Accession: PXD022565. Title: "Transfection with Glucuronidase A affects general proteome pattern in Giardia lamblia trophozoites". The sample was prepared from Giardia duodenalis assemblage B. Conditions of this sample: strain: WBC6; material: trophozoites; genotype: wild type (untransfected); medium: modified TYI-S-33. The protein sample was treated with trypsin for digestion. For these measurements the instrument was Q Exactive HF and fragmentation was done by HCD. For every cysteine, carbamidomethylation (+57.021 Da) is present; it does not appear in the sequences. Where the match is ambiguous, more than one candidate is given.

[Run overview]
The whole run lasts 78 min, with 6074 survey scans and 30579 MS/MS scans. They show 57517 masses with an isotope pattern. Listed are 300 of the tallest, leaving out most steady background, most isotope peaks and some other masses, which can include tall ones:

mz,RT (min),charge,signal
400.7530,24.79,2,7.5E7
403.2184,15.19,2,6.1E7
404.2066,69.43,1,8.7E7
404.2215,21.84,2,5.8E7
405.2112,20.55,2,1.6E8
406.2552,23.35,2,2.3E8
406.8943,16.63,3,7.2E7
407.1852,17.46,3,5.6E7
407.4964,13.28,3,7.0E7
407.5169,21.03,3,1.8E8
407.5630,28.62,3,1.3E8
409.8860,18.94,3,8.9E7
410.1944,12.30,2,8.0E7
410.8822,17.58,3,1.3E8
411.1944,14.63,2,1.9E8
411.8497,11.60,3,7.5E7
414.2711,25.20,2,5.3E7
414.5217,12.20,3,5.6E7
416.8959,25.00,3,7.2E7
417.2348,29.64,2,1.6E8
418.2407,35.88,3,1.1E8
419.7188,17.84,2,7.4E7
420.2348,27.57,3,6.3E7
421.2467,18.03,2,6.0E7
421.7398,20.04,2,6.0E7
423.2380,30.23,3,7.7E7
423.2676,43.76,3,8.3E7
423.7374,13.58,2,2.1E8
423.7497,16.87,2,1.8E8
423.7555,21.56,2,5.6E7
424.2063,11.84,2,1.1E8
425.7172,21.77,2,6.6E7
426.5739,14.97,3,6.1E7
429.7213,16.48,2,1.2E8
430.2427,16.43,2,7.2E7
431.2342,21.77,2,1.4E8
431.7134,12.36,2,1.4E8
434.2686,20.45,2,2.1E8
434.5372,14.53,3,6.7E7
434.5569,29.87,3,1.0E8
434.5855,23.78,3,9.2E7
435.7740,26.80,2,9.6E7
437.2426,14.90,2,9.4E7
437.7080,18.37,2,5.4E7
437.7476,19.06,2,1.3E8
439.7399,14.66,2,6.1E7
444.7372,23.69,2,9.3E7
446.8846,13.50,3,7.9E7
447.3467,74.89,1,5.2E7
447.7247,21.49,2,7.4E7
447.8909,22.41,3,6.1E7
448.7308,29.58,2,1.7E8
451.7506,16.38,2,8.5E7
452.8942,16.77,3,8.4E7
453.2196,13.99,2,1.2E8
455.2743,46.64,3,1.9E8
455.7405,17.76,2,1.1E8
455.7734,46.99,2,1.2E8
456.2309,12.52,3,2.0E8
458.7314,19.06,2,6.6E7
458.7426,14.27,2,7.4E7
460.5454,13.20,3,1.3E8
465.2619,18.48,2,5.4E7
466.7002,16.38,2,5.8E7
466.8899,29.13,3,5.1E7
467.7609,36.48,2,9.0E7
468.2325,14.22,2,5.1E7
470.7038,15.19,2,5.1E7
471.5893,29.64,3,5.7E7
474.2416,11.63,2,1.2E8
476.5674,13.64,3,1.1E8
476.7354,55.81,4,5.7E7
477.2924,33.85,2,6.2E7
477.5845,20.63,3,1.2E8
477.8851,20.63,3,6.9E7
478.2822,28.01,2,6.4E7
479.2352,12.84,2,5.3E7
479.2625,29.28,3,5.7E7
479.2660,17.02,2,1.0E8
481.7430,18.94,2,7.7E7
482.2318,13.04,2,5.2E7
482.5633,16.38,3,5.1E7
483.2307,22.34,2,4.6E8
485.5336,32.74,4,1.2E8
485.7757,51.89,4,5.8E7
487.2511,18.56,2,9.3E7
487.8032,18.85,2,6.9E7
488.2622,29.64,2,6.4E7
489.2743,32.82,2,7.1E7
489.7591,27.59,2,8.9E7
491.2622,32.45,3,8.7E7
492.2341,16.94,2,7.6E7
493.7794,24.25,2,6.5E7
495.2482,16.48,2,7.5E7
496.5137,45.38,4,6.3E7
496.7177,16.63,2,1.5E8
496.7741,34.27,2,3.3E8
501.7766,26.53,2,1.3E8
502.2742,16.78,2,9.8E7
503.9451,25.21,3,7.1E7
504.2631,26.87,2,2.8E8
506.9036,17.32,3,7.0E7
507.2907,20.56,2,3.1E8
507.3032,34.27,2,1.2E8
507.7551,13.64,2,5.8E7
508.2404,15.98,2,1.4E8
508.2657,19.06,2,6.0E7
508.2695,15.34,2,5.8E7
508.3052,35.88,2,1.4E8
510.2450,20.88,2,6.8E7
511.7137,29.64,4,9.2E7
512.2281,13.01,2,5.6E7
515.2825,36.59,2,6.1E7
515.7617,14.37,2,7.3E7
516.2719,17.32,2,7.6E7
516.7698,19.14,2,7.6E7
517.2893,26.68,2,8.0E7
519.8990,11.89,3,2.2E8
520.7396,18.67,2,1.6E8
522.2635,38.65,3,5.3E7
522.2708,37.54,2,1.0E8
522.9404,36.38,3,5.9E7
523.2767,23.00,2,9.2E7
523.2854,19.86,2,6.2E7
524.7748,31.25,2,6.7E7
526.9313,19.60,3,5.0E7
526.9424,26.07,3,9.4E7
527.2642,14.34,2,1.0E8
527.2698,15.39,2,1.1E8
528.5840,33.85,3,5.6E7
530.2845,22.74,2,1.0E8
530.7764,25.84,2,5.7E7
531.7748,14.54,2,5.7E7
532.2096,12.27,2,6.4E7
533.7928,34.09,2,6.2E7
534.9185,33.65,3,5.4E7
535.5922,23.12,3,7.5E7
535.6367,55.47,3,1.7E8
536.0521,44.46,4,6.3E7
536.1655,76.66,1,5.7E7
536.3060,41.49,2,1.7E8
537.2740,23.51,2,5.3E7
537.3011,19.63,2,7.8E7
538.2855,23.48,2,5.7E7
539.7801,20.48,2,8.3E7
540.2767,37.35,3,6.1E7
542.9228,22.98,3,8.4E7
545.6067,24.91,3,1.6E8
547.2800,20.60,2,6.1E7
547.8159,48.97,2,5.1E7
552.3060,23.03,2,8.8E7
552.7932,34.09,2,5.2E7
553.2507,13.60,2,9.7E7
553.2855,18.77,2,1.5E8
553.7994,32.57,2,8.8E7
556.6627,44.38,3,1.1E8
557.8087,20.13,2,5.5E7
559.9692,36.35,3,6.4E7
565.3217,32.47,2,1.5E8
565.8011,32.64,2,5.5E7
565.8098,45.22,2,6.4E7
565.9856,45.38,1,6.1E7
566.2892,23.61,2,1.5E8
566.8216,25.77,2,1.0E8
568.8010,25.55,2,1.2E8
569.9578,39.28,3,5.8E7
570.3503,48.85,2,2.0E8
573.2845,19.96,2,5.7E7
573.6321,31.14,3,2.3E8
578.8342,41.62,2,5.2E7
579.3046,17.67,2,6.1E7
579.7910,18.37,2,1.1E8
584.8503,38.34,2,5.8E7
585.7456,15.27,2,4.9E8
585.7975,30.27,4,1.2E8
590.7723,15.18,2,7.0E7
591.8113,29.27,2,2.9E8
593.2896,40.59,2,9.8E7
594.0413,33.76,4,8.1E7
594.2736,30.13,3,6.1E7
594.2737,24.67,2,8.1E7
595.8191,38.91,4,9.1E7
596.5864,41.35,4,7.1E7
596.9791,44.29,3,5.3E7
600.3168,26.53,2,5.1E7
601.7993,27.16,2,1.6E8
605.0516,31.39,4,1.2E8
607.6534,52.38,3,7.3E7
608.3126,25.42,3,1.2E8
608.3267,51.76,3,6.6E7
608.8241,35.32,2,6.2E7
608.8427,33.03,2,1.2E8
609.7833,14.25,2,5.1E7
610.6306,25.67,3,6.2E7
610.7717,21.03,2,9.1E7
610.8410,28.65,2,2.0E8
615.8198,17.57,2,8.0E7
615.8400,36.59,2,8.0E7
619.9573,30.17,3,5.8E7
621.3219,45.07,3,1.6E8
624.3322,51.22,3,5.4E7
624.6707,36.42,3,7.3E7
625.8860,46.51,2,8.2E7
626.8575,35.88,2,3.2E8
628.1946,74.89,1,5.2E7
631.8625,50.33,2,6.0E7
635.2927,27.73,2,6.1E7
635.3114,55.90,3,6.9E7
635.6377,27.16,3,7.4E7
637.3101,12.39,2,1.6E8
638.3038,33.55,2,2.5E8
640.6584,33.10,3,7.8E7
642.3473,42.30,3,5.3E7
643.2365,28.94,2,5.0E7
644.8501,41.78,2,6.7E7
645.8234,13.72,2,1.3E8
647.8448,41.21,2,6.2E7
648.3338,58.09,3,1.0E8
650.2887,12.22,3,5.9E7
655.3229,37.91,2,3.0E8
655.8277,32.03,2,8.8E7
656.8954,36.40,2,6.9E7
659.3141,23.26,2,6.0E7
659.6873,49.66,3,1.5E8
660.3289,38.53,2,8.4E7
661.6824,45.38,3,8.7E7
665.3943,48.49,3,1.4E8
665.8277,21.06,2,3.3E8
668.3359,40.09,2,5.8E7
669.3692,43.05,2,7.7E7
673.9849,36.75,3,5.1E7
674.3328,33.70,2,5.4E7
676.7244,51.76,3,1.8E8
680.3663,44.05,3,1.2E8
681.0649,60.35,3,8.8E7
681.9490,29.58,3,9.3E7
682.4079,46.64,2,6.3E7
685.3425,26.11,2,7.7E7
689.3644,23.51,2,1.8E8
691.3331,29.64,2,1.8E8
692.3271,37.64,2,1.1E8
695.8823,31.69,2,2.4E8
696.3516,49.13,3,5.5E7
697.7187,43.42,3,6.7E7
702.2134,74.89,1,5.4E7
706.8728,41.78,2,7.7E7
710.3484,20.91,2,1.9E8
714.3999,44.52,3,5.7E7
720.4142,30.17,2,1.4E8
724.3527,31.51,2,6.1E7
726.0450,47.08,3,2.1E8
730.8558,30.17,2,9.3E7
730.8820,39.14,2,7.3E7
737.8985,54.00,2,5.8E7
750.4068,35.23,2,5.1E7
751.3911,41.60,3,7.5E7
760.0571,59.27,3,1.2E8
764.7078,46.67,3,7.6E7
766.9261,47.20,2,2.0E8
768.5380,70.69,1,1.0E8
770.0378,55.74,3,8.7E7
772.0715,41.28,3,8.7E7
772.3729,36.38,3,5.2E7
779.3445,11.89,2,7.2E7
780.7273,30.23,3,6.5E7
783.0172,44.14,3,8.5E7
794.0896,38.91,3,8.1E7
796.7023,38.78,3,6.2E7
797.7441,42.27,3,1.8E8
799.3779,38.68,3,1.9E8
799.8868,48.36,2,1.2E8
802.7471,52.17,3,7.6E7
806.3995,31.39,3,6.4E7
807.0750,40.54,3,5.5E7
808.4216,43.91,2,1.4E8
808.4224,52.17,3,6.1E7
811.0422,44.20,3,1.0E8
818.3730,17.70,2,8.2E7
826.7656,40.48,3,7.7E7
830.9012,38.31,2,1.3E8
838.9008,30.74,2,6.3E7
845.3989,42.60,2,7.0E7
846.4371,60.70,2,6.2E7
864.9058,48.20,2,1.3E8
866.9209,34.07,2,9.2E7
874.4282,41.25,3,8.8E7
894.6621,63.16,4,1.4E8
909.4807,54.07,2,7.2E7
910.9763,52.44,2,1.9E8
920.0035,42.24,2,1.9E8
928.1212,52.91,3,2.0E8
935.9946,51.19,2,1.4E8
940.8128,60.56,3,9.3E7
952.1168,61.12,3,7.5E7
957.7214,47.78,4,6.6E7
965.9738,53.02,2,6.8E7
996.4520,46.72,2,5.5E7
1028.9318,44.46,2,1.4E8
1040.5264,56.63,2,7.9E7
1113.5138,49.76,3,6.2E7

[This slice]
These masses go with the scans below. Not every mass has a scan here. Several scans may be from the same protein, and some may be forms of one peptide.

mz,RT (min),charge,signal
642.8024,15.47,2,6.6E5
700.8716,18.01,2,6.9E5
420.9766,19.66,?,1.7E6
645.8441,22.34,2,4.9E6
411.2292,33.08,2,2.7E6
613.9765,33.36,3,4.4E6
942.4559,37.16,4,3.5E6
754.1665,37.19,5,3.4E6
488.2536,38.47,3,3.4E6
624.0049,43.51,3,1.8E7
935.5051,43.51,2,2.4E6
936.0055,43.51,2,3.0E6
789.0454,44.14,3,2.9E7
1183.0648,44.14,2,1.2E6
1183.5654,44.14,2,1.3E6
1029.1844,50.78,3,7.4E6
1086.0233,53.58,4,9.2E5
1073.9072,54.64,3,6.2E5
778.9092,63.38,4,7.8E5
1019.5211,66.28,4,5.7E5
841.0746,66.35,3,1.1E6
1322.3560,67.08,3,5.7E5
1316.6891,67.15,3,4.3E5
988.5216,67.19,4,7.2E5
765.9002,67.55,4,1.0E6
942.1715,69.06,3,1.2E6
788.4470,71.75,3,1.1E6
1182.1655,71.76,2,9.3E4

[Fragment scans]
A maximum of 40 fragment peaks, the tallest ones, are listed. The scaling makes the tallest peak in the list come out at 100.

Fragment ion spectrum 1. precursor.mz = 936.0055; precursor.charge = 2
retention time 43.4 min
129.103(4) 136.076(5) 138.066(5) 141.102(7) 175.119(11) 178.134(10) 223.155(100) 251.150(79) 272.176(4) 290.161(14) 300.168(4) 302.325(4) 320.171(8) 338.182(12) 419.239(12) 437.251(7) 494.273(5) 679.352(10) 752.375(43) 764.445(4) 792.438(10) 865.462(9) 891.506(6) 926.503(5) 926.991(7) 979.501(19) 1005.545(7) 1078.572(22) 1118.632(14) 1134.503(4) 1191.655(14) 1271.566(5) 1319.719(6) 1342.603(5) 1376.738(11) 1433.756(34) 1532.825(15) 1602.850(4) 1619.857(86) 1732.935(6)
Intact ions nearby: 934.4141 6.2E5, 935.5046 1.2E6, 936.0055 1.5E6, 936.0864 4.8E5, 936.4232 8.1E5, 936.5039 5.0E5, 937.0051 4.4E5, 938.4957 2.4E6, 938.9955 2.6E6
Best hit: HISVGGQIVNIPSYMVR with an M+1 precursor
Estimated confidence: 0.99
Assignments:
mz,ion
175.119,y_1
752.375,y_6
865.462,y_7
979.501,y_8
1078.572,y_9
1191.655,y_10
1319.719,y_11
1376.738,y_12
1433.756,y_13
1532.825,y_14
1619.857,y_15
1732.935,y_16
251.150,b_2
338.182,b_3
437.251,b_4
494.273,b_5
679.352,b_7
792.438,b_8
891.506,b_9
1005.545,b_10
1118.632,b_11
320.171,b_3-H2O
419.239,b_4-H2O
223.155,a_2
764.445,a_8
926.503,p-H2O 2+
926.991,p-NH3 2+
136.076,Imm-Y

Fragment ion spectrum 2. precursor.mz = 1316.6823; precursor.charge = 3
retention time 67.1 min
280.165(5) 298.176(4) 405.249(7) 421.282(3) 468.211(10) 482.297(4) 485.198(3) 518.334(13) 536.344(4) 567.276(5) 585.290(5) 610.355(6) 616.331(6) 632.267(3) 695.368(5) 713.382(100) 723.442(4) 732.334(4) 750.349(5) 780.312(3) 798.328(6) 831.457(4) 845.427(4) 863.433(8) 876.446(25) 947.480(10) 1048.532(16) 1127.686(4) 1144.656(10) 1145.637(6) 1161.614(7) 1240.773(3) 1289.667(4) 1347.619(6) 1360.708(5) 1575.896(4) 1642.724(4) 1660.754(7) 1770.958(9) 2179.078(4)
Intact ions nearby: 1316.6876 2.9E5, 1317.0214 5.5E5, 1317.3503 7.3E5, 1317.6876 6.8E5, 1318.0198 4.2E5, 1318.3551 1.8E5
Best hit: LEALSAMFPTDGNPESPPPLLPVTLAQLTAYPPSADVK
Estimated confidence: 0.90
Assignments:
mz,ion
616.331,y_6
713.382,y_7
876.446,y_8
947.480,y_9
1048.532,y_10
1161.614,y_11
1289.667,y_12
1360.708,y_13
1770.958,y_17
1144.656,y_22 2+
863.433,b_8
1347.619,b_13
1660.754,b_16
695.368,y_7-H2O
845.427,b_8-H2O
1642.724,b_16-H2O
280.165,int PVT-H2O
298.176,int PVT
405.249,int PPPL
421.282,int PPLL
468.211,int PPSAD
482.297,int PVTLA
485.198,int PTDGN
518.334,int PPPLL
567.276,int PPSADV
610.355,int PVTLAQ

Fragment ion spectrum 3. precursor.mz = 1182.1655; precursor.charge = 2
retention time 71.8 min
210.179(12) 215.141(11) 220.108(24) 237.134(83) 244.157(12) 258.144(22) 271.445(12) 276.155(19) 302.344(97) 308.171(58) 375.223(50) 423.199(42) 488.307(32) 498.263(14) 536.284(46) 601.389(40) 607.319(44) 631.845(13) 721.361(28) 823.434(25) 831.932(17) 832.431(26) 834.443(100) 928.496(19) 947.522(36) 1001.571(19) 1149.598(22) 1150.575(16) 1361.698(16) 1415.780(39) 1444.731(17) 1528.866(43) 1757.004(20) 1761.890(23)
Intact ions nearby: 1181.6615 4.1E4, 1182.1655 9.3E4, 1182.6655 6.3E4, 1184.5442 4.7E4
Best hit: VHADLANLLSDIVTEAVLIVEK with an M+1 precursor
Estimated confidence: 0.99
Assignments:
mz,ion
276.155,y_2
375.223,y_3
488.307,y_4
601.389,y_5
1001.571,y_9
1415.780,y_13
1528.866,y_14
237.134,b_2
308.171,b_3
423.199,b_4
536.284,b_5
607.319,b_6
721.361,b_7
834.443,b_8
947.522,b_9
1149.598,b_11
631.845,b_12 2+
831.932,b_16 2+
258.144,y_2-H2O
823.434,b_16-NH3 2+
832.431,b_16 2+ iso1

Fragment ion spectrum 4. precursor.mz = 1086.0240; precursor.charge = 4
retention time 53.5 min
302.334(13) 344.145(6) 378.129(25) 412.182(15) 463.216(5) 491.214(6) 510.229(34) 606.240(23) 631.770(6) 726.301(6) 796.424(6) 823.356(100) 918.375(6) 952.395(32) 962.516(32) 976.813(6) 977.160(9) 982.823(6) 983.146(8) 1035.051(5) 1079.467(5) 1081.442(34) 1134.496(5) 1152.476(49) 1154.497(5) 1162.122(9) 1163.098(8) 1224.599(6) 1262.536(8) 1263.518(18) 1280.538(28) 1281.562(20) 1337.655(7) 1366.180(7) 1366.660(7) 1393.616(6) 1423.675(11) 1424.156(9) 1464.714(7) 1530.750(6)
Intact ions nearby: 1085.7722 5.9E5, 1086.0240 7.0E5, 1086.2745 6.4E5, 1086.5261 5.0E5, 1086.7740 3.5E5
Best hit: FDDLDPSQLQNKPVIDIEHELNLGNTLQAEEPTDGYDR with an M+2 precursor
Estimated confidence: 0.70
Next best: FDDLDPSQLQN[Deamidated]KPVIDIEHELNLGNTLQAEEPTDGYDR with an M+1 precursor, probability 0.10; FDDLDPSQLQNKPVIDIEHELNLGN[Deamidated]TLQAEEPTDGYDR with an M+1 precursor, probability 0.05
The 1 Da shift has two readings: isotope or deamidation.
Assignments, assuming the first:
mz,ion
510.229,y_4
726.301,y_6
823.356,y_7
412.182,y_7 2+
952.395,y_8
1081.442,y_9
1152.476,y_10
1280.538,y_11
1393.616,y_12
378.129,b_3
491.214,b_4
606.240,b_5
918.375,b_8
1337.655,b_23 2+
1366.180,b_24 2+
982.823,b_26 3+
1262.536,y_11-H2O
1263.518,y_11-NH3
631.770,y_11-H2O 2+
1464.714,b_26-H2O 2+
463.216,a_4
344.145,int DDL

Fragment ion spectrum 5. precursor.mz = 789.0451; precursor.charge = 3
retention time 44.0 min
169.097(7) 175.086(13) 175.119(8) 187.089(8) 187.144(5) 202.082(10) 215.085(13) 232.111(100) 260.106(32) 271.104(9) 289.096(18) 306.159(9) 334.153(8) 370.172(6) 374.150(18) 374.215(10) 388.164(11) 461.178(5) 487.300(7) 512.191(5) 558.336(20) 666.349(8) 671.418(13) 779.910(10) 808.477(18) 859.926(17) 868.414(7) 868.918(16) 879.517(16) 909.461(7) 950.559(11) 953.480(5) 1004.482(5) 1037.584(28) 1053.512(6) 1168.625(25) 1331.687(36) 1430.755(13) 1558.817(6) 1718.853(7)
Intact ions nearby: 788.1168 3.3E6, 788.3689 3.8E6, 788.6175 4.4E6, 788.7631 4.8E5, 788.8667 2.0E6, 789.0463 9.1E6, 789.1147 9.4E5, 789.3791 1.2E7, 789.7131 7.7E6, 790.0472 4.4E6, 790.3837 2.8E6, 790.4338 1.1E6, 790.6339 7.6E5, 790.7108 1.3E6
Best hit: CVNSSVCGAVYMSAAHIALAQR
Estimated confidence: 0.99
Assignments:
mz,ion
175.119,y_1
374.215,y_3
487.300,y_4
558.336,y_5
671.418,y_6
808.477,y_7
879.517,y_8
950.559,y_9
1037.584,y_10
1168.625,y_11
1331.687,y_12
666.349,y_12 2+
1430.755,y_13
1558.817,y_15
779.910,y_15 2+
1718.853,y_16
859.926,y_16 2+
909.461,y_17 2+
1053.512,y_20 2+
260.106,b_2
374.150,b_3
461.178,b_4
232.111,a_2
202.082,int NS
289.096,int CGA
388.164,int VCGA

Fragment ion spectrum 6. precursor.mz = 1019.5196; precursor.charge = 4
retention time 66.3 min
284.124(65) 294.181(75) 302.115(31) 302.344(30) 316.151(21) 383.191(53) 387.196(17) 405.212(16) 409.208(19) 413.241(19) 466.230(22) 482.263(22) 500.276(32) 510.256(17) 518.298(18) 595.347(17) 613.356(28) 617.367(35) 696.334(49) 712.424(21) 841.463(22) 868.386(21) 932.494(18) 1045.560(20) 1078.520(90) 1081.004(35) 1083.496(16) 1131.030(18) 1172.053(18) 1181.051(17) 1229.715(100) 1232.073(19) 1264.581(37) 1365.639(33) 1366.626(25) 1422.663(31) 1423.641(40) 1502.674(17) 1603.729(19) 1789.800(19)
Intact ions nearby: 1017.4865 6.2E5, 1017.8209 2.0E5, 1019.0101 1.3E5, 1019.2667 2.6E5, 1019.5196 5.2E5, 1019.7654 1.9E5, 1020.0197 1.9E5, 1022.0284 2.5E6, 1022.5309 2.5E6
Best hit: AILDSLVEFKIPGEVTTVANSVWTHTGEPLGDWTDFK with an M+2 precursor
Estimated confidence: 0.95
Assignments:
mz,ion
294.181,y_2
409.208,y_3
510.256,y_4
696.334,y_5
868.386,y_7
1078.520,y_9
1264.581,y_11
1365.639,y_12
1502.674,y_13
1603.729,y_14
1789.800,y_15
1081.004,y_19 2+
1181.051,y_21 2+
1422.663,y_26 2+
413.241,b_4
500.276,b_5
613.356,b_6
712.424,b_7
841.463,b_8
1229.715,b_11
1172.053,y_21-H2O 2+
482.263,b_5-H2O
595.347,b_6-H2O
284.124,int PGE
302.115,int DW
316.151,int LDS
383.191,int PGEV
405.212,int EFK
518.298,int EFKI

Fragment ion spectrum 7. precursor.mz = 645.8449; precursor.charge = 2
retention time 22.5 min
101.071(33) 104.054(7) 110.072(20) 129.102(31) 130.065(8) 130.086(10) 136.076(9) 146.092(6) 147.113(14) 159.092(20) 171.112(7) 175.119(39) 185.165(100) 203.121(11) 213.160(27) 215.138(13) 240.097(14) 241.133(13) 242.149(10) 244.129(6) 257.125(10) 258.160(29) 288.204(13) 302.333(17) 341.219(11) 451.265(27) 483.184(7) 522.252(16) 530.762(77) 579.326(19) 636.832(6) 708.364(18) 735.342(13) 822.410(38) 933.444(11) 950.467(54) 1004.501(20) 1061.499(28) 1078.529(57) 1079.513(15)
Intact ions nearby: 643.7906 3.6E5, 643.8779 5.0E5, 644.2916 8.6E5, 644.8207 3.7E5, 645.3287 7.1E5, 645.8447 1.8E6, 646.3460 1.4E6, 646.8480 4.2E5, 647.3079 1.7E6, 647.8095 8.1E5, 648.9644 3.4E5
Best hit: VIQQNEQYLR
Estimated confidence: 0.99
Assignments:
mz,ion
175.119,y_1
288.204,y_2
451.265,y_3
579.326,y_4
708.364,y_5
822.410,y_6
950.467,y_7
1078.529,y_8
213.160,b_2
341.219,b_3
933.444,y_7-NH3
1061.499,y_8-NH3
530.762,y_8-H2O 2+
185.165,a_2
242.149,int IQ
257.125,int QQ
101.071,Imm-Q
136.076,Imm-Y

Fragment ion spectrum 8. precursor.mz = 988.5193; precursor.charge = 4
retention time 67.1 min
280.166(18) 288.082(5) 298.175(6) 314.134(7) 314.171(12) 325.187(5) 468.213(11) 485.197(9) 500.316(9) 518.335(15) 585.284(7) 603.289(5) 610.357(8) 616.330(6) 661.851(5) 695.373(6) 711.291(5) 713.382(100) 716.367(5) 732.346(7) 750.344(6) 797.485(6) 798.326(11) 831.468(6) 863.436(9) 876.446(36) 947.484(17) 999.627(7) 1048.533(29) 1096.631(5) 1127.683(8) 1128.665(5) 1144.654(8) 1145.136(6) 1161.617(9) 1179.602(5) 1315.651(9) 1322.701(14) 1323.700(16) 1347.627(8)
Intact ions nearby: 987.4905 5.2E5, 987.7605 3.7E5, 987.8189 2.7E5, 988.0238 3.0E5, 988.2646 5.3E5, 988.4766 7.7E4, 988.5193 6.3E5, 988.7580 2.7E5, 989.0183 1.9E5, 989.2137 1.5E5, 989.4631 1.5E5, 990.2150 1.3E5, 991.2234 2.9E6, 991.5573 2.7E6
Best hit: LEALSAMFPTDGNPESPPPLLPVTLAQLTAYPPSADVK with an M+3 precursor
Estimated confidence: 0.90
Assignments:
mz,ion
616.330,y_6
713.382,y_7
876.446,y_8
947.484,y_9
1048.533,y_10
1161.617,y_11
1144.654,y_22 2+
314.171,b_3
716.367,b_7
863.436,b_8
1347.627,b_13
695.373,y_7-H2O
280.166,int PVT-H2O
298.175,int PVT
314.134,int PTD
468.213,int PPSAD
485.197,int PTDGN
518.335,int PPPLL
610.357,int PVTLAQ

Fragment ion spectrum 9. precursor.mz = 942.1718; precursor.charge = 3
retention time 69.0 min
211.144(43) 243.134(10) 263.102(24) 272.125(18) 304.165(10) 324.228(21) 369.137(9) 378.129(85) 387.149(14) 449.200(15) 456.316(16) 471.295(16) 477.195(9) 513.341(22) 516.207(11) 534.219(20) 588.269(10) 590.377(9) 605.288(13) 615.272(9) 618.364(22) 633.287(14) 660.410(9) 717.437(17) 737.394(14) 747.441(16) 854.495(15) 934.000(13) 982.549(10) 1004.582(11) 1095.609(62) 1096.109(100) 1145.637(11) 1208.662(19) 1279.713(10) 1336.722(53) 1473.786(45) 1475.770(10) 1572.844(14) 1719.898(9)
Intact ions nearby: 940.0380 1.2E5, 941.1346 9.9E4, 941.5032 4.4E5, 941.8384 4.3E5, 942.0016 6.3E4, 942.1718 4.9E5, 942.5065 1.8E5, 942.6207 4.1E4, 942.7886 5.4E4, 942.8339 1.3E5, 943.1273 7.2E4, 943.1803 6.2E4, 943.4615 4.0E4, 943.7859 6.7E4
Best hit: GVFDDVPLIFFVHGAGFSGLSFGPLVK with an M+2 precursor
Estimated confidence: 0.99
Assignments:
mz,ion
456.316,y_4
513.341,y_5
660.410,y_6
747.441,y_7
1004.582,y_10
1208.662,y_12
1279.713,y_13
1336.722,y_14
1473.786,y_15
737.394,y_15 2+
1572.844,y_16
1719.898,y_17
934.000,y_18 2+
1095.609,y_21 2+
304.165,b_3
534.219,b_5
633.287,b_6
516.207,b_5-H2O
615.272,b_6-H2O
605.288,a_6
211.144,int PL
263.102,int FD
324.228,int PLI
378.129,int FDD
471.295,int PLIF
477.195,int VFDD
618.364,int PLIFF
717.437,int PLIFFV
1096.109,y_21 2+ iso1

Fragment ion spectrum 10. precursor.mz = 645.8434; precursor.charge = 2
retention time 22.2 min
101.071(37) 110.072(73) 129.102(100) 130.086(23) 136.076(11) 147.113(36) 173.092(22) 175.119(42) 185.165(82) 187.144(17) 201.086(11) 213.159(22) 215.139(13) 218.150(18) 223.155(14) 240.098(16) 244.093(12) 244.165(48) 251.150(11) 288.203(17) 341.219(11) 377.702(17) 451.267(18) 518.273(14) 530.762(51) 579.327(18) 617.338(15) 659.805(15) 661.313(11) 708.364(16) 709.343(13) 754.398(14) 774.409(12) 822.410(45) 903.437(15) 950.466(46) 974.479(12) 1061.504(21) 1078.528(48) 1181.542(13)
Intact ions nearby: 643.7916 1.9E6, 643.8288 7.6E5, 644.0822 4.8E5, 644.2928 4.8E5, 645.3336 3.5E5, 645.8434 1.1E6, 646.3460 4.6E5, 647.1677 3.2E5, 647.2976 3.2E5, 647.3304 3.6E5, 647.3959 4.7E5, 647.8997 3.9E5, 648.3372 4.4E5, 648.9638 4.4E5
Same precursor as scan 7 and at about the same time. Recurring here: that scan's y_1, y_2, y_3, y_4, y_5, y_6, y_7 and y_8.
Best hit: VIQQNEQYLR
Estimated confidence: 0.99
Assignments:
mz,ion
175.119,y_1
288.203,y_2
451.267,y_3
579.327,y_4
708.364,y_5
822.410,y_6
950.466,y_7
1078.528,y_8
213.159,b_2
341.219,b_3
1061.504,y_8-NH3
530.762,y_8-H2O 2+
185.165,a_2
244.093,int NE
101.071,Imm-Q
136.076,Imm-Y

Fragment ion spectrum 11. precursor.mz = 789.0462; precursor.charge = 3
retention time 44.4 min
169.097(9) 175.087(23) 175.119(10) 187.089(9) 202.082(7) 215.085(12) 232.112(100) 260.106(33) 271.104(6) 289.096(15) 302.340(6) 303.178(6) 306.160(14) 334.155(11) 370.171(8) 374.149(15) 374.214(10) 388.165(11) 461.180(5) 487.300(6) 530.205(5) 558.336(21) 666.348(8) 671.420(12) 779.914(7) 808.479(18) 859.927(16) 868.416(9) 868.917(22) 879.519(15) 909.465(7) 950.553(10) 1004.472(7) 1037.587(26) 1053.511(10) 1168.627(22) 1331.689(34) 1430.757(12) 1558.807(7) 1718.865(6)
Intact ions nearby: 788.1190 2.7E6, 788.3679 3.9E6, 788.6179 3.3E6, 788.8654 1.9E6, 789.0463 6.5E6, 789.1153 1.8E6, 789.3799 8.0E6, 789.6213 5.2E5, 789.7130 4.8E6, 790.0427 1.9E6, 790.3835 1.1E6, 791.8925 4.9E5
Same precursor as scan 5 and at about the same time. Shared peaks include scan 5's y_12, y_12 2+, y_13, y_15, y_15 2+, y_16 2+, y_17 2+ and y_20 2+.
Best hit: CVNSSVCGAVYMSAAHIALAQR
Estimated confidence: 0.99
Assignments:
mz,ion
175.119,y_1
303.178,y_2
374.214,y_3
487.300,y_4
558.336,y_5
671.420,y_6
808.479,y_7
879.519,y_8
950.553,y_9
1037.587,y_10
1168.627,y_11
1331.689,y_12
666.348,y_12 2+
1430.757,y_13
1558.807,y_15
779.914,y_15 2+
859.927,y_16 2+
909.465,y_17 2+
1053.511,y_20 2+
260.106,b_2
374.149,b_3
461.180,b_4
530.205,b_5-H2O
232.112,a_2
202.082,int NS
289.096,int CGA
388.165,int VCGA

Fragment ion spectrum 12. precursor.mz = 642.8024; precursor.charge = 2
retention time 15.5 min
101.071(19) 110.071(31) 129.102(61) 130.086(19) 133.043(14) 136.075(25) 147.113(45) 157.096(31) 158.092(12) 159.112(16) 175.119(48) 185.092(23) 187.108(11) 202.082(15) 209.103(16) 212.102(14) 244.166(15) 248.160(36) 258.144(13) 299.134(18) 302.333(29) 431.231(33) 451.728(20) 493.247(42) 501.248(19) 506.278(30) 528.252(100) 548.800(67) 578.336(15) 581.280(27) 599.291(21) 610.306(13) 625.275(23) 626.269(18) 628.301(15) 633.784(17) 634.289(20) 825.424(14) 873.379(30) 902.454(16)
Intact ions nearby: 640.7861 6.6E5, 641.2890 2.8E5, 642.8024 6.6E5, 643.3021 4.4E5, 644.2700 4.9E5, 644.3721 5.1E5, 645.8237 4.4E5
Best hit: SPNINMHQDTK
Estimated confidence: 0.99
Assignments:
mz,ion
147.113,y_1
248.160,y_2
628.301,y_5
873.379,y_7
599.291,y_10 2+
185.092,b_2
299.134,b_3
129.102,y_1-H2O
130.086,y_1-NH3
157.096,a_2
634.289,p-NH3 2+
101.071,Imm-Q
110.071,Imm-H

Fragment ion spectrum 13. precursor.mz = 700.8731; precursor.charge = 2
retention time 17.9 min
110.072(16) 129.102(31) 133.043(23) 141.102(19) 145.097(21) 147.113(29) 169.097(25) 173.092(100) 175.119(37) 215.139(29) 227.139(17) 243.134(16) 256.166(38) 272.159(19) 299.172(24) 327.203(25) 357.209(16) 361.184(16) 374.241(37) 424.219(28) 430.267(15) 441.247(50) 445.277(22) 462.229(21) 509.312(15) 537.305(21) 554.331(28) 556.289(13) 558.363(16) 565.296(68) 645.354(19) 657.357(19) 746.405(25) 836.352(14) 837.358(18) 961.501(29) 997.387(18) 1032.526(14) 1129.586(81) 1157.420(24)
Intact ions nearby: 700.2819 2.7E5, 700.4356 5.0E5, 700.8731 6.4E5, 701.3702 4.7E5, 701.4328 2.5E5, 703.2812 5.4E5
Best hit: TAVPASQTGASPSVK
Estimated confidence: 0.99
Assignments:
mz,ion
147.113,y_1
430.267,y_4
645.354,y_7
746.405,y_8
961.501,y_10
1032.526,y_11
1129.586,y_12
565.296,y_12 2+
173.092,b_2
272.159,b_3
129.102,y_1-H2O
556.289,y_12-H2O 2+
145.097,a_2

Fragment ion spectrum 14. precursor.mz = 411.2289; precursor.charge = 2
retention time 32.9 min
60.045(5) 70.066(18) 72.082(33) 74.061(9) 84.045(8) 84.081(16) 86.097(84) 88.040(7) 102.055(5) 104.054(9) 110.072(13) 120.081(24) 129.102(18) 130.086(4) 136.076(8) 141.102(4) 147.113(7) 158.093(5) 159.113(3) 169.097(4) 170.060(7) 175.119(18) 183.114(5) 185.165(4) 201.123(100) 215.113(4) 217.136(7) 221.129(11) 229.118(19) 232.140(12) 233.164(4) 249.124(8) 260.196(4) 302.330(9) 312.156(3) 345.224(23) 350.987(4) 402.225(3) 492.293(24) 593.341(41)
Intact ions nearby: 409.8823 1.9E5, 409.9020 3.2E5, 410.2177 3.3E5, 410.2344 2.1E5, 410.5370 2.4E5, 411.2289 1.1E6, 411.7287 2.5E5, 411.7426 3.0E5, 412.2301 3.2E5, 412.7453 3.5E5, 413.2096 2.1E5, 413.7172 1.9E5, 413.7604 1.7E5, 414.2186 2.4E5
Best hit: DLTFIGR
Estimated confidence: 0.99
Assignments:
mz,ion
175.119,y_1
232.140,y_2
345.224,y_3
492.293,y_4
593.341,y_5
229.118,b_2
158.093,y_1-NH3
215.113,y_2-NH3
312.156,b_3-H2O
88.040,a_1
201.123,a_2
402.225,p-H2O 2+
221.129,int TF-CO
249.124,int TF
74.061,Imm-T
86.097,Imm-L/I
120.081,Imm-F

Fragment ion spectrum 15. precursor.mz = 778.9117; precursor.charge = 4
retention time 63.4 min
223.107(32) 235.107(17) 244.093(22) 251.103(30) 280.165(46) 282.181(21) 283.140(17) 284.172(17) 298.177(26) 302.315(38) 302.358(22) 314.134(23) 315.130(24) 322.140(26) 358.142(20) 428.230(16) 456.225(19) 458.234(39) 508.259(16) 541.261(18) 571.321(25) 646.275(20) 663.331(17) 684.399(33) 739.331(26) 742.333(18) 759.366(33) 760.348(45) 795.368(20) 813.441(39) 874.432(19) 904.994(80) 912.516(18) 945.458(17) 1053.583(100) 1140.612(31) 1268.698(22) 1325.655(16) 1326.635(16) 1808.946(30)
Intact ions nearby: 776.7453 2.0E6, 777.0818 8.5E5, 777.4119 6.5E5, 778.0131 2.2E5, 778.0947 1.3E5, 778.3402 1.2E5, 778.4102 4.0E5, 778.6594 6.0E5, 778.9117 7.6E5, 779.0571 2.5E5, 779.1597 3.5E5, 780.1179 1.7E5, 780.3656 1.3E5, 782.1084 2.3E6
Best hit: VISYAENPMPSIPSEVQKDIVEIISSHK with an M+2 precursor
Estimated confidence: 0.90
Assignments:
mz,ion
284.172,y_2
458.234,y_4
571.321,y_5
684.399,y_6
813.441,y_7
912.516,y_8
1140.612,y_10
1268.698,y_11
1808.946,y_16
904.994,y_16 2+
1053.583,y_19 2+
663.331,b_6
874.432,b_8
282.181,b_3-H2O
759.366,b_7-H2O
760.348,b_7-NH3
223.107,int SY-CO
235.107,int YA
244.093,int EN
251.103,int SY
280.165,int PSI-H2O
298.177,int PSI
314.134,int PSE
315.130,int AEN
322.140,int SYA
541.261,int PSEVQ

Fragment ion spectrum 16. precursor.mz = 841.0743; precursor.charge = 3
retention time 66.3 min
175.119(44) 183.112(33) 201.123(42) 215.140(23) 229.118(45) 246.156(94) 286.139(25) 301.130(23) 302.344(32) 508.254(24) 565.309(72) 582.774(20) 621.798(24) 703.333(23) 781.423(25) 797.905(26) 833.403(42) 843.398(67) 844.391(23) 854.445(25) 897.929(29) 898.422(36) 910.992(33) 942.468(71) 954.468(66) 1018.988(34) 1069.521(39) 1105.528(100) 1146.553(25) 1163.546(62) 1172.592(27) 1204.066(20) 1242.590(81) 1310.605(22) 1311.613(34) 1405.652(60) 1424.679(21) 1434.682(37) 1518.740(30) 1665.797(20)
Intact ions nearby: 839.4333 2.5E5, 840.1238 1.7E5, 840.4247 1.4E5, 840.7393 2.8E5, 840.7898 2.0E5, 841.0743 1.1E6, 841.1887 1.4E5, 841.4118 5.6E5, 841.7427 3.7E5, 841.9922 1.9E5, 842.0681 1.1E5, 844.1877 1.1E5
Best hit: LDGPTELEFLYHYVYDNYIR with an M+1 precursor
Estimated confidence: 0.99
Assignments:
mz,ion
175.119,y_1
565.309,y_4
843.398,y_6
942.468,y_7
1105.528,y_8
1242.590,y_9
621.798,y_9 2+
1405.652,y_10
703.333,y_10 2+
1518.740,y_11
1665.797,y_12
833.403,y_12 2+
897.929,y_13 2+
954.468,y_14 2+
1018.988,y_15 2+
1069.521,y_16 2+
1146.553,y_18 2+
1204.066,y_19 2+
229.118,b_2
286.139,b_3
201.123,a_2
301.130,int YH

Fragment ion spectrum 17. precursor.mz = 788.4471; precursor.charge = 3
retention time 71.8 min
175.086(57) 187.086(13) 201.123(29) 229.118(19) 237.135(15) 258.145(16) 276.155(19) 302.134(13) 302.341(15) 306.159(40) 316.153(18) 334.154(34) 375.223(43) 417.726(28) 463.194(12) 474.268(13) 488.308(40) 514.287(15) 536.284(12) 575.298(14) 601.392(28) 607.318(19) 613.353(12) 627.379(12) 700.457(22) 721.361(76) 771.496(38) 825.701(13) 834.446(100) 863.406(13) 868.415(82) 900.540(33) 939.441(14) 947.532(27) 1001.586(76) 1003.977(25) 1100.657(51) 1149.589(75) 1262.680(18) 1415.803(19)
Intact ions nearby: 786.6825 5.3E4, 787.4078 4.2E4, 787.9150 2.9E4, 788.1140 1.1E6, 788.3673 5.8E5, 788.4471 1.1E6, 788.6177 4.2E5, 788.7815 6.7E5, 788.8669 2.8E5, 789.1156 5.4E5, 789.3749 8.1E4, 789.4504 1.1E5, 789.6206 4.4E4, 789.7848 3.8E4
Best hit: VHADLANLLSDIVTEAVLIVEK with an M+1 precursor
Estimated confidence: 0.99
Assignments:
mz,ion
276.155,y_2
375.223,y_3
488.308,y_4
601.392,y_5
700.457,y_6
771.496,y_7
900.540,y_8
1001.586,y_9
1100.657,y_10
1415.803,y_13
237.135,b_2
536.284,b_5
607.318,b_6
721.361,b_7
834.446,b_8
417.726,b_8 2+
947.532,b_9
474.268,b_9 2+
1149.589,b_11
575.298,b_11 2+
1262.680,b_12
258.145,y_2-H2O
201.123,int LS
229.118,int DL
302.134,int TEA

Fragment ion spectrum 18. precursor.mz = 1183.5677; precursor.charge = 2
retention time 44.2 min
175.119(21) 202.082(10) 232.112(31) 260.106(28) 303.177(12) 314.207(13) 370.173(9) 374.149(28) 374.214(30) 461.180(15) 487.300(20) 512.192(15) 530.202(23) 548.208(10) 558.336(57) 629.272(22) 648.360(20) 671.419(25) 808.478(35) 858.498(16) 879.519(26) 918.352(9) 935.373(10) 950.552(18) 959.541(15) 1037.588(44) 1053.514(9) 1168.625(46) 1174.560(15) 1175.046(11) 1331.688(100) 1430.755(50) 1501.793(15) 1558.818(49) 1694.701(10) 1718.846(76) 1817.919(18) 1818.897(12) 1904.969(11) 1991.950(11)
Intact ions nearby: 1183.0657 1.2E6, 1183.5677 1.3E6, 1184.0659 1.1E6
Best hit: CVNSSVCGAVYMSAAHIALAQR with an M+1 precursor
Estimated confidence: 0.99
Assignments:
mz,ion
175.119,y_1
303.177,y_2
374.214,y_3
487.300,y_4
558.336,y_5
671.419,y_6
808.478,y_7
879.519,y_8
950.552,y_9
1037.588,y_10
1168.625,y_11
1331.688,y_12
1430.755,y_13
1501.793,y_14
1558.818,y_15
1718.846,y_16
1817.919,y_17
1053.514,y_20 2+
260.106,b_2
374.149,b_3
461.180,b_4
548.208,b_5
935.373,b_9
1694.701,b_16
530.202,b_5-H2O
629.272,b_6-H2O
918.352,b_9-NH3
232.112,a_2
1174.560,p-NH3 2+
202.082,int NS

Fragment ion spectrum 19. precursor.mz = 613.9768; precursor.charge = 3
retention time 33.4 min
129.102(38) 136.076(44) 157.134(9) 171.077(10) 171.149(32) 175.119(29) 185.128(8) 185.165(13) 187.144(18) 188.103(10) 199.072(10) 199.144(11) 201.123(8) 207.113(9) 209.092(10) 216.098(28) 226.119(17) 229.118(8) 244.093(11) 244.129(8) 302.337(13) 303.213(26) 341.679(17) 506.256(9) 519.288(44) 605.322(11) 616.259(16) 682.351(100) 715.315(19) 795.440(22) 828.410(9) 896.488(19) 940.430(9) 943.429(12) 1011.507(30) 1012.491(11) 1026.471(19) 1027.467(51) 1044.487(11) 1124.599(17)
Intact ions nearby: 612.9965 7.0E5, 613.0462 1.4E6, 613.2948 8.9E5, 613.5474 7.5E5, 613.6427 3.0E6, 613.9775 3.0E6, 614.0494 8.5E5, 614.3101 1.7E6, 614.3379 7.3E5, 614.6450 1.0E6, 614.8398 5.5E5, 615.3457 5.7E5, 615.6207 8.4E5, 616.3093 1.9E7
Best hit: DKENEVLDTLYSEKR with an M+1 precursor
Estimated confidence: 0.98
Assignments:
mz,ion
175.119,y_1
303.213,y_2
519.288,y_4
682.351,y_5
341.679,y_5 2+
795.440,y_6
896.488,y_7
1011.507,y_8
506.256,y_8 2+
1124.599,y_9
244.129,b_2
616.259,b_5
715.315,b_6
828.410,b_7
943.429,b_8
1044.487,b_9
226.119,b_2-H2O
1026.471,b_9-H2O
1027.467,b_9-NH3
201.123,int EV-CO
216.098,int EN-CO
229.118,int EV
244.093,int EN
136.076,Imm-Y

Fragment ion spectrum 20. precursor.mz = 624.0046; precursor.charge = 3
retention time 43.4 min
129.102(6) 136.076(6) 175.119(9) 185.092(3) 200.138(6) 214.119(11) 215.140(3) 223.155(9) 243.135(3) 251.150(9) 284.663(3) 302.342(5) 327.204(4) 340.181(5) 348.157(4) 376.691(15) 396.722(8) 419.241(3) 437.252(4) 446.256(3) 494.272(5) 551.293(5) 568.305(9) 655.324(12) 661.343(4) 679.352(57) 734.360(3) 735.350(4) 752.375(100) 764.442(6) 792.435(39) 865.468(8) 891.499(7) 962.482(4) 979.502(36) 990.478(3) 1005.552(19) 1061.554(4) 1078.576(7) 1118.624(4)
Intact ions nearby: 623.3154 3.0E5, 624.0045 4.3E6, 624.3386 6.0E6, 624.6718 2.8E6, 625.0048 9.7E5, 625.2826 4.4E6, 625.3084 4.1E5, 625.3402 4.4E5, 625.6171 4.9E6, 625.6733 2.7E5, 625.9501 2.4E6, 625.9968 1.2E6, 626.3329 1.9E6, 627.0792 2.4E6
Best hit: HISVGGQIVNIPSYMVR
Estimated confidence: 0.99
Assignments:
mz,ion
175.119,y_1
655.324,y_5
752.375,y_6
376.691,y_6 2+
865.468,y_7
979.502,y_8
1078.576,y_9
251.150,b_2
437.252,b_4
494.272,b_5
551.293,b_6
679.352,b_7
340.181,b_7 2+
792.435,b_8
396.722,b_8 2+
891.499,b_9
446.256,b_9 2+
1005.552,b_10
1118.624,b_11
734.360,y_6-H2O
735.350,y_6-NH3
962.482,y_8-NH3
1061.554,y_9-NH3
419.241,b_4-H2O
661.343,b_7-H2O
223.155,a_2
764.442,a_8
185.092,int PS
214.119,int VN
327.204,int IVN
348.157,int PSY
136.076,Imm-Y

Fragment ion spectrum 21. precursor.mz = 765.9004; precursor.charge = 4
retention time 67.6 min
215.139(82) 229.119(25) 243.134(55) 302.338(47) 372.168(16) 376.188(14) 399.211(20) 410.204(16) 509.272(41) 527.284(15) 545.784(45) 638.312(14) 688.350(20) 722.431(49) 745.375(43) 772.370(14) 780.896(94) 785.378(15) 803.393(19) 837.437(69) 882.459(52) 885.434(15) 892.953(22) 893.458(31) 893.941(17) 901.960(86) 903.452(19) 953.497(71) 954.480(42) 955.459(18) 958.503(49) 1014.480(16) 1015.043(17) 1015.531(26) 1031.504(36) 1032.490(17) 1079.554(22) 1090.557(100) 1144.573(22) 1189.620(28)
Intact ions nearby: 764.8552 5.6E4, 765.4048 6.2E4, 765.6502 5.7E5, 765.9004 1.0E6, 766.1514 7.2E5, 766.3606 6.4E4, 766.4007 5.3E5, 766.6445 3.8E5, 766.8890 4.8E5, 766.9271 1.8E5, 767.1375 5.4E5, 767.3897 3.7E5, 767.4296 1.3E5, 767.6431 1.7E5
Best hit: EIANVEFVELLELANWVHACPILSHR with an M+1 precursor
Estimated confidence: 0.99
Assignments:
mz,ion
399.211,y_3
722.431,y_6
882.459,y_7
953.497,y_8
1090.557,y_9
545.784,y_9 2+
1189.620,y_10
688.350,y_11 2+
745.375,y_12 2+
780.896,y_13 2+
837.437,y_14 2+
901.960,y_15 2+
958.503,y_16 2+
1015.043,y_17 2+
1079.554,y_18 2+
243.134,b_2
527.284,b_5
803.393,b_7
1031.504,b_9
892.953,y_15-H2O 2+
410.204,b_4-H2O
509.272,b_5-H2O
638.312,b_6-H2O
785.378,b_7-H2O
885.434,b_8-NH3
1014.480,b_9-NH3
215.139,a_2
229.119,int VE
372.168,int ANW
376.188,int VEF
893.458,y_15-H2O 2+ iso1

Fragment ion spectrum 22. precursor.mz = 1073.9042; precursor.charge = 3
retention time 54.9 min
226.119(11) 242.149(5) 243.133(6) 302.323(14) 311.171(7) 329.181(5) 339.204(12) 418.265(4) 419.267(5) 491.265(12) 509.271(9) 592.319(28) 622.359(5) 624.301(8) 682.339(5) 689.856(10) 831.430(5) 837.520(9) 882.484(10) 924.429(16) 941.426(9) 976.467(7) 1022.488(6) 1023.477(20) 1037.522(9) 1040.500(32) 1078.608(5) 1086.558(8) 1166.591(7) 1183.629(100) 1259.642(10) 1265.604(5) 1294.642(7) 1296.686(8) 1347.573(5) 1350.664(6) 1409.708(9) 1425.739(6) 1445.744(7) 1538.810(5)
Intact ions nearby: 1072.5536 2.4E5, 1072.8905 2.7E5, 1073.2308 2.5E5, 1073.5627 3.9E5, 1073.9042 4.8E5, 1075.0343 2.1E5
Best hit: QIVDNAGNEVPQLSTIIEIPPSATNNEIIK with an M+2 precursor
Estimated confidence: 0.60
Assignments:
mz,ion
1086.558,y_10
1183.629,y_11
592.319,y_11 2+
1425.739,y_13
242.149,b_2
941.426,b_9
1040.500,b_10
1265.604,b_12
1166.591,y_11-NH3
624.301,b_6-NH3
1022.488,b_10-H2O
1023.477,b_10-NH3
226.119,int PQ
243.133,int IE
311.171,int QLS-H2O
329.181,int QLS
339.204,int PQL

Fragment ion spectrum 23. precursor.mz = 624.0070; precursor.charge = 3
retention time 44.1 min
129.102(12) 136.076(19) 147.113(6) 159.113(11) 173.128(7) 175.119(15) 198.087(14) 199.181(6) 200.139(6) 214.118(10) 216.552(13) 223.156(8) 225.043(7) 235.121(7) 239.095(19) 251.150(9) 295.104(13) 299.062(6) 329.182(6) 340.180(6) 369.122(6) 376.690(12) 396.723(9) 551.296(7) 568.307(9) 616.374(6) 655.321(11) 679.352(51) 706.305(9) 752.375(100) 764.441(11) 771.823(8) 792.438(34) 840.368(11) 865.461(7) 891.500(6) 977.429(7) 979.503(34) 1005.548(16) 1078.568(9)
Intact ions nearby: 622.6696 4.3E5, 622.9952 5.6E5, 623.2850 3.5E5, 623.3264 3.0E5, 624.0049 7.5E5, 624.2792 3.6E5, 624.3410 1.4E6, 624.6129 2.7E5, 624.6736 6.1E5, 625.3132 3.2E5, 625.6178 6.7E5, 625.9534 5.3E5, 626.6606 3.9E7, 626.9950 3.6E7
Same precursor as scan 20. The peaks in common include that scan's b_10, y_1, y_5, y_6, y_6 2+, y_7, y_8 and y_9.
Best hit: HISVGGQIVNIPSYMVR
Estimated confidence: 0.99
Assignments:
mz,ion
175.119,y_1
655.321,y_5
752.375,y_6
376.690,y_6 2+
865.461,y_7
979.503,y_8
1078.568,y_9
251.150,b_2
551.296,b_6
679.352,b_7
340.180,b_7 2+
792.438,b_8
396.723,b_8 2+
891.500,b_9
1005.548,b_10
223.156,a_2
764.441,a_8
214.118,int VN
136.076,Imm-Y

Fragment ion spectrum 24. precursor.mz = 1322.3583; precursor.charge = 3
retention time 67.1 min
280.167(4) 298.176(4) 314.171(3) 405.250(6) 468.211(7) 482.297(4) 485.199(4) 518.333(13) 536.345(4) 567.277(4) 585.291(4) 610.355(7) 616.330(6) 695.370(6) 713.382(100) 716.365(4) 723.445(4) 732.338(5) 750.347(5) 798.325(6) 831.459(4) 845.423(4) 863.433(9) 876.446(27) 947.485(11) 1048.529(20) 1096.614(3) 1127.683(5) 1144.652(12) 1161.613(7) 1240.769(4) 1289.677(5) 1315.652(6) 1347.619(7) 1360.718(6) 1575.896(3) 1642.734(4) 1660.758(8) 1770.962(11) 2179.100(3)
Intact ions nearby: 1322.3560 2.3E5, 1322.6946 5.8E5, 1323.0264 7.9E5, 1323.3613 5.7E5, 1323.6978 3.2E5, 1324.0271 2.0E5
Best hit: LEALSAMFPTDGNPESP[Oxidation]PPLLPVTLAQLTAYPPSADVK with an M+1 precursor
Estimated confidence: 0.25
Next best: LEALSAMFPTDGNPESPP[Oxidation]PLLPVTLAQLTAYPPSADVK with an M+1 precursor, probability 0.25; LEALSAMFPTDGNPESPPP[Oxidation]LLPVTLAQLTAYPPSADVK with an M+1 precursor, probability 0.25; LEALSAMFPTDGNP[Oxidation]ESPPPLLPVTLAQLTAYPPSADVK with an M+1 precursor, probability 0.10
Localization is not certain.
Assignments, assuming the first:
mz,ion
616.330,y_6
713.382,y_7
876.446,y_8
947.485,y_9
1048.529,y_10
1161.613,y_11
1289.677,y_12
1360.718,y_13
1770.962,y_17
314.171,b_3
716.365,b_7
863.433,b_8
1347.619,b_13
1660.758,b_16
695.370,y_7-H2O
845.423,b_8-H2O
1642.734,b_16-H2O
280.167,int PVT-H2O
298.176,int PVT
468.211,int PPSAD
482.297,int PVTLA
485.199,int PTDGN
518.333,int PPLLP
567.277,int PPSADV
610.355,int PVTLAQ

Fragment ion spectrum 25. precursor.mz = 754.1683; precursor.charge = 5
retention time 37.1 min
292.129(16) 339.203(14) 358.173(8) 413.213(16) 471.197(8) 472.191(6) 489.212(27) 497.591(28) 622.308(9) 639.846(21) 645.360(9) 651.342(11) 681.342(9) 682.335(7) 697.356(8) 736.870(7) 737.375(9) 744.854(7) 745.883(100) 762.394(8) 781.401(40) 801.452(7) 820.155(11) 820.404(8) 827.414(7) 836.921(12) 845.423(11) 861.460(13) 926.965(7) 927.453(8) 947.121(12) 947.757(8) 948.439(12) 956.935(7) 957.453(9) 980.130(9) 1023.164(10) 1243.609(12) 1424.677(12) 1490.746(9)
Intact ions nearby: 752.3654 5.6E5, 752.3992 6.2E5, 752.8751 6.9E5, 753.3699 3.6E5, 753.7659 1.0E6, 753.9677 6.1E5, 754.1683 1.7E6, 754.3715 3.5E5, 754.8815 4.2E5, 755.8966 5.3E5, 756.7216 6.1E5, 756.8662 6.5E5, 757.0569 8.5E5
Best hit: AASQMPLQVDDAMRPDSVYQAPDSQYVRPGKDTK with an M+2 precursor
Estimated confidence: 0.90
Assignments:
mz,ion
645.360,y_6
801.452,y_7
639.846,y_11 2+
697.356,y_12 2+
1490.746,y_13
745.883,y_13 2+
497.591,y_13 3+
781.401,y_14 2+
845.423,y_15 2+
926.965,y_16 2+
651.342,y_17 3+
947.121,y_25 3+
980.130,y_26 3+
358.173,b_4
489.212,b_5
827.414,b_8
956.935,b_18 2+
736.870,y_13-H2O 2+
737.375,y_13-NH3 2+
836.921,y_15-NH3 2+
471.197,b_5-H2O
472.191,b_5-NH3
681.342,b_7-H2O
682.335,b_7-NH3
948.439,b_18-NH3 2+
292.129,int YQ
339.203,int PLQ

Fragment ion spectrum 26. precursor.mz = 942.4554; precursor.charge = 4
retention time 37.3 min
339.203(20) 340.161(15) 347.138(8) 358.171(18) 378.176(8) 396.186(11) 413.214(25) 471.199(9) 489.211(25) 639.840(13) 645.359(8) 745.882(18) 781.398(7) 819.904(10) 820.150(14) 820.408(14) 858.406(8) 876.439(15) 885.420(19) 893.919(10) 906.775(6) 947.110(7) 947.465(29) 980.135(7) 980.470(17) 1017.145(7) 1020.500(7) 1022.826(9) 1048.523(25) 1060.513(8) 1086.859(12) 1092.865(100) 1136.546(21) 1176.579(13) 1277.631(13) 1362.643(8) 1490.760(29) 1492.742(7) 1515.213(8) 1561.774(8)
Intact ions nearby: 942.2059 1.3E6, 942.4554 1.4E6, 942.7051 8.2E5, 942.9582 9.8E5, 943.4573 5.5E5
Best hit: AASQMPLQVDDAMRPDSVYQAPDSQYVRPGKDTK with an M+2 precursor
Estimated confidence: 0.75
Next best: AASQMPLQVDDAMRPDSVYQ[Deamidated]APDSQYVRPGKDTK with an M+1 precursor, probability 0.10
The 1 Da shift has two readings: isotope or deamidation.
Assignments, assuming the first:
mz,ion
645.359,y_6
639.840,y_11 2+
1490.760,y_13
745.882,y_13 2+
781.398,y_14 2+
1362.643,y_24 2+
947.110,y_25 3+
980.135,y_26 3+
1022.826,y_27 3+
1060.513,y_28 3+
1092.865,y_29 3+
1136.546,y_30 3+
358.171,b_4
489.211,b_5
340.161,b_4-H2O
471.199,b_5-H2O
339.203,int PLQ
347.138,int SQM
980.470,y_26 3+ iso1

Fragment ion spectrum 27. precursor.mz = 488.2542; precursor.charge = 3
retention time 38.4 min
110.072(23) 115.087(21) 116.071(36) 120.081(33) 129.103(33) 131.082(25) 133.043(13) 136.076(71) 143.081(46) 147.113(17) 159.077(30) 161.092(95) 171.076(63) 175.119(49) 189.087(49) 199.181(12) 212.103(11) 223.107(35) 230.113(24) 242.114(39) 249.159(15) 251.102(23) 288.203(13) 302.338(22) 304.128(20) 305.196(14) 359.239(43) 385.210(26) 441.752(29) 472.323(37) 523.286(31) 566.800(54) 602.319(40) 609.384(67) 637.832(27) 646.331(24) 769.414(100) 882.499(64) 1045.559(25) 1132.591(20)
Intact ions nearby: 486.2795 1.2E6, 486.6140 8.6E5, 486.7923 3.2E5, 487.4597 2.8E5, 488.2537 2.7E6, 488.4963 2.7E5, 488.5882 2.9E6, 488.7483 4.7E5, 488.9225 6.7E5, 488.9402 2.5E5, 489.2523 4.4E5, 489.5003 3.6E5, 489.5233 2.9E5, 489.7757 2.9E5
Best hit: TSAASYLCHLAIR
Estimated confidence: 0.99
Assignments:
mz,ion
175.119,y_1
288.203,y_2
359.239,y_3
472.323,y_4
609.384,y_5
305.196,y_5 2+
769.414,y_6
385.210,y_6 2+
882.499,y_7
441.752,y_7 2+
1045.559,y_8
523.286,y_8 2+
1132.591,y_9
566.800,y_9 2+
602.319,y_10 2+
637.832,y_11 2+
189.087,b_2
171.076,b_2-H2O
242.114,b_3-H2O
161.092,a_2
115.087,int AA-CO
131.082,int SA-CO
143.081,int AA
159.077,int SA
212.103,int SAA-H2O
223.107,int SY-CO
230.113,int SAA
251.102,int SY
110.072,Imm-H
133.043,Imm-C(cam)
136.076,Imm-Y

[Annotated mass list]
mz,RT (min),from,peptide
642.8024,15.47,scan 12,SPNINMHQDTK
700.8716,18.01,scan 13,TAVPASQTGASPSVK
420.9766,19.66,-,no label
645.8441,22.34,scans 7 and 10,VIQQNEQYLR
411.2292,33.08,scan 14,DLTFIGR
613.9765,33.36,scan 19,DKENEVLDTLYSEKR with an M+1 precursor
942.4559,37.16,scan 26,AASQMPLQVDDAMRPDSVYQAPDSQYVRPGKDTK with an M+2 precursor (uncertain)
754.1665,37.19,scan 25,AASQMPLQVDDAMRPDSVYQAPDSQYVRPGKDTK with an M+2 precursor
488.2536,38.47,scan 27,TSAASYLCHLAIR
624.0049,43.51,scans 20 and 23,HISVGGQIVNIPSYMVR
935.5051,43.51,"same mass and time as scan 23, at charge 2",HISVGGQIVNIPSYMVR
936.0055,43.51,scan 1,HISVGGQIVNIPSYMVR with an M+1 precursor
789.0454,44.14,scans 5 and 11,CVNSSVCGAVYMSAAHIALAQR
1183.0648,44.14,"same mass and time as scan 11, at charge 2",CVNSSVCGAVYMSAAHIALAQR
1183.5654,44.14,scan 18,CVNSSVCGAVYMSAAHIALAQR with an M+1 precursor
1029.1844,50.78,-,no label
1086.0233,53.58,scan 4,FDDLDPSQLQNKPVIDIEHELNLGNTLQAEEPTDGYDR with an M+2 precursor (uncertain)
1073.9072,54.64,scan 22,QIVDNAGNEVPQLSTIIEIPPSATNNEIIK with an M+2 precursor (uncertain)
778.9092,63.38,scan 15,VISYAENPMPSIPSEVQKDIVEIISSHK with an M+2 precursor
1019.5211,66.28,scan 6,AILDSLVEFKIPGEVTTVANSVWTHTGEPLGDWTDFK with an M+2 precursor
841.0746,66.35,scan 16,LDGPTELEFLYHYVYDNYIR with an M+1 precursor
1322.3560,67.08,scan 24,LEALSAMFPTDGNPESP[Oxidation]PPLLPVTLAQLTAYPPSADVK with an M+1 precursor (site uncertain)
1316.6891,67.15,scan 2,LEALSAMFPTDGNPESPPPLLPVTLAQLTAYPPSADVK
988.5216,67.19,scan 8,LEALSAMFPTDGNPESPPPLLPVTLAQLTAYPPSADVK with an M+3 precursor
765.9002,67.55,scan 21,EIANVEFVELLELANWVHACPILSHR with an M+1 precursor
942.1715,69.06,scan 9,GVFDDVPLIFFVHGAGFSGLSFGPLVK with an M+2 precursor
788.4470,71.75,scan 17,VHADLANLLSDIVTEAVLIVEK with an M+1 precursor
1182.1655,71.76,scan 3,VHADLANLLSDIVTEAVLIVEK with an M+1 precursor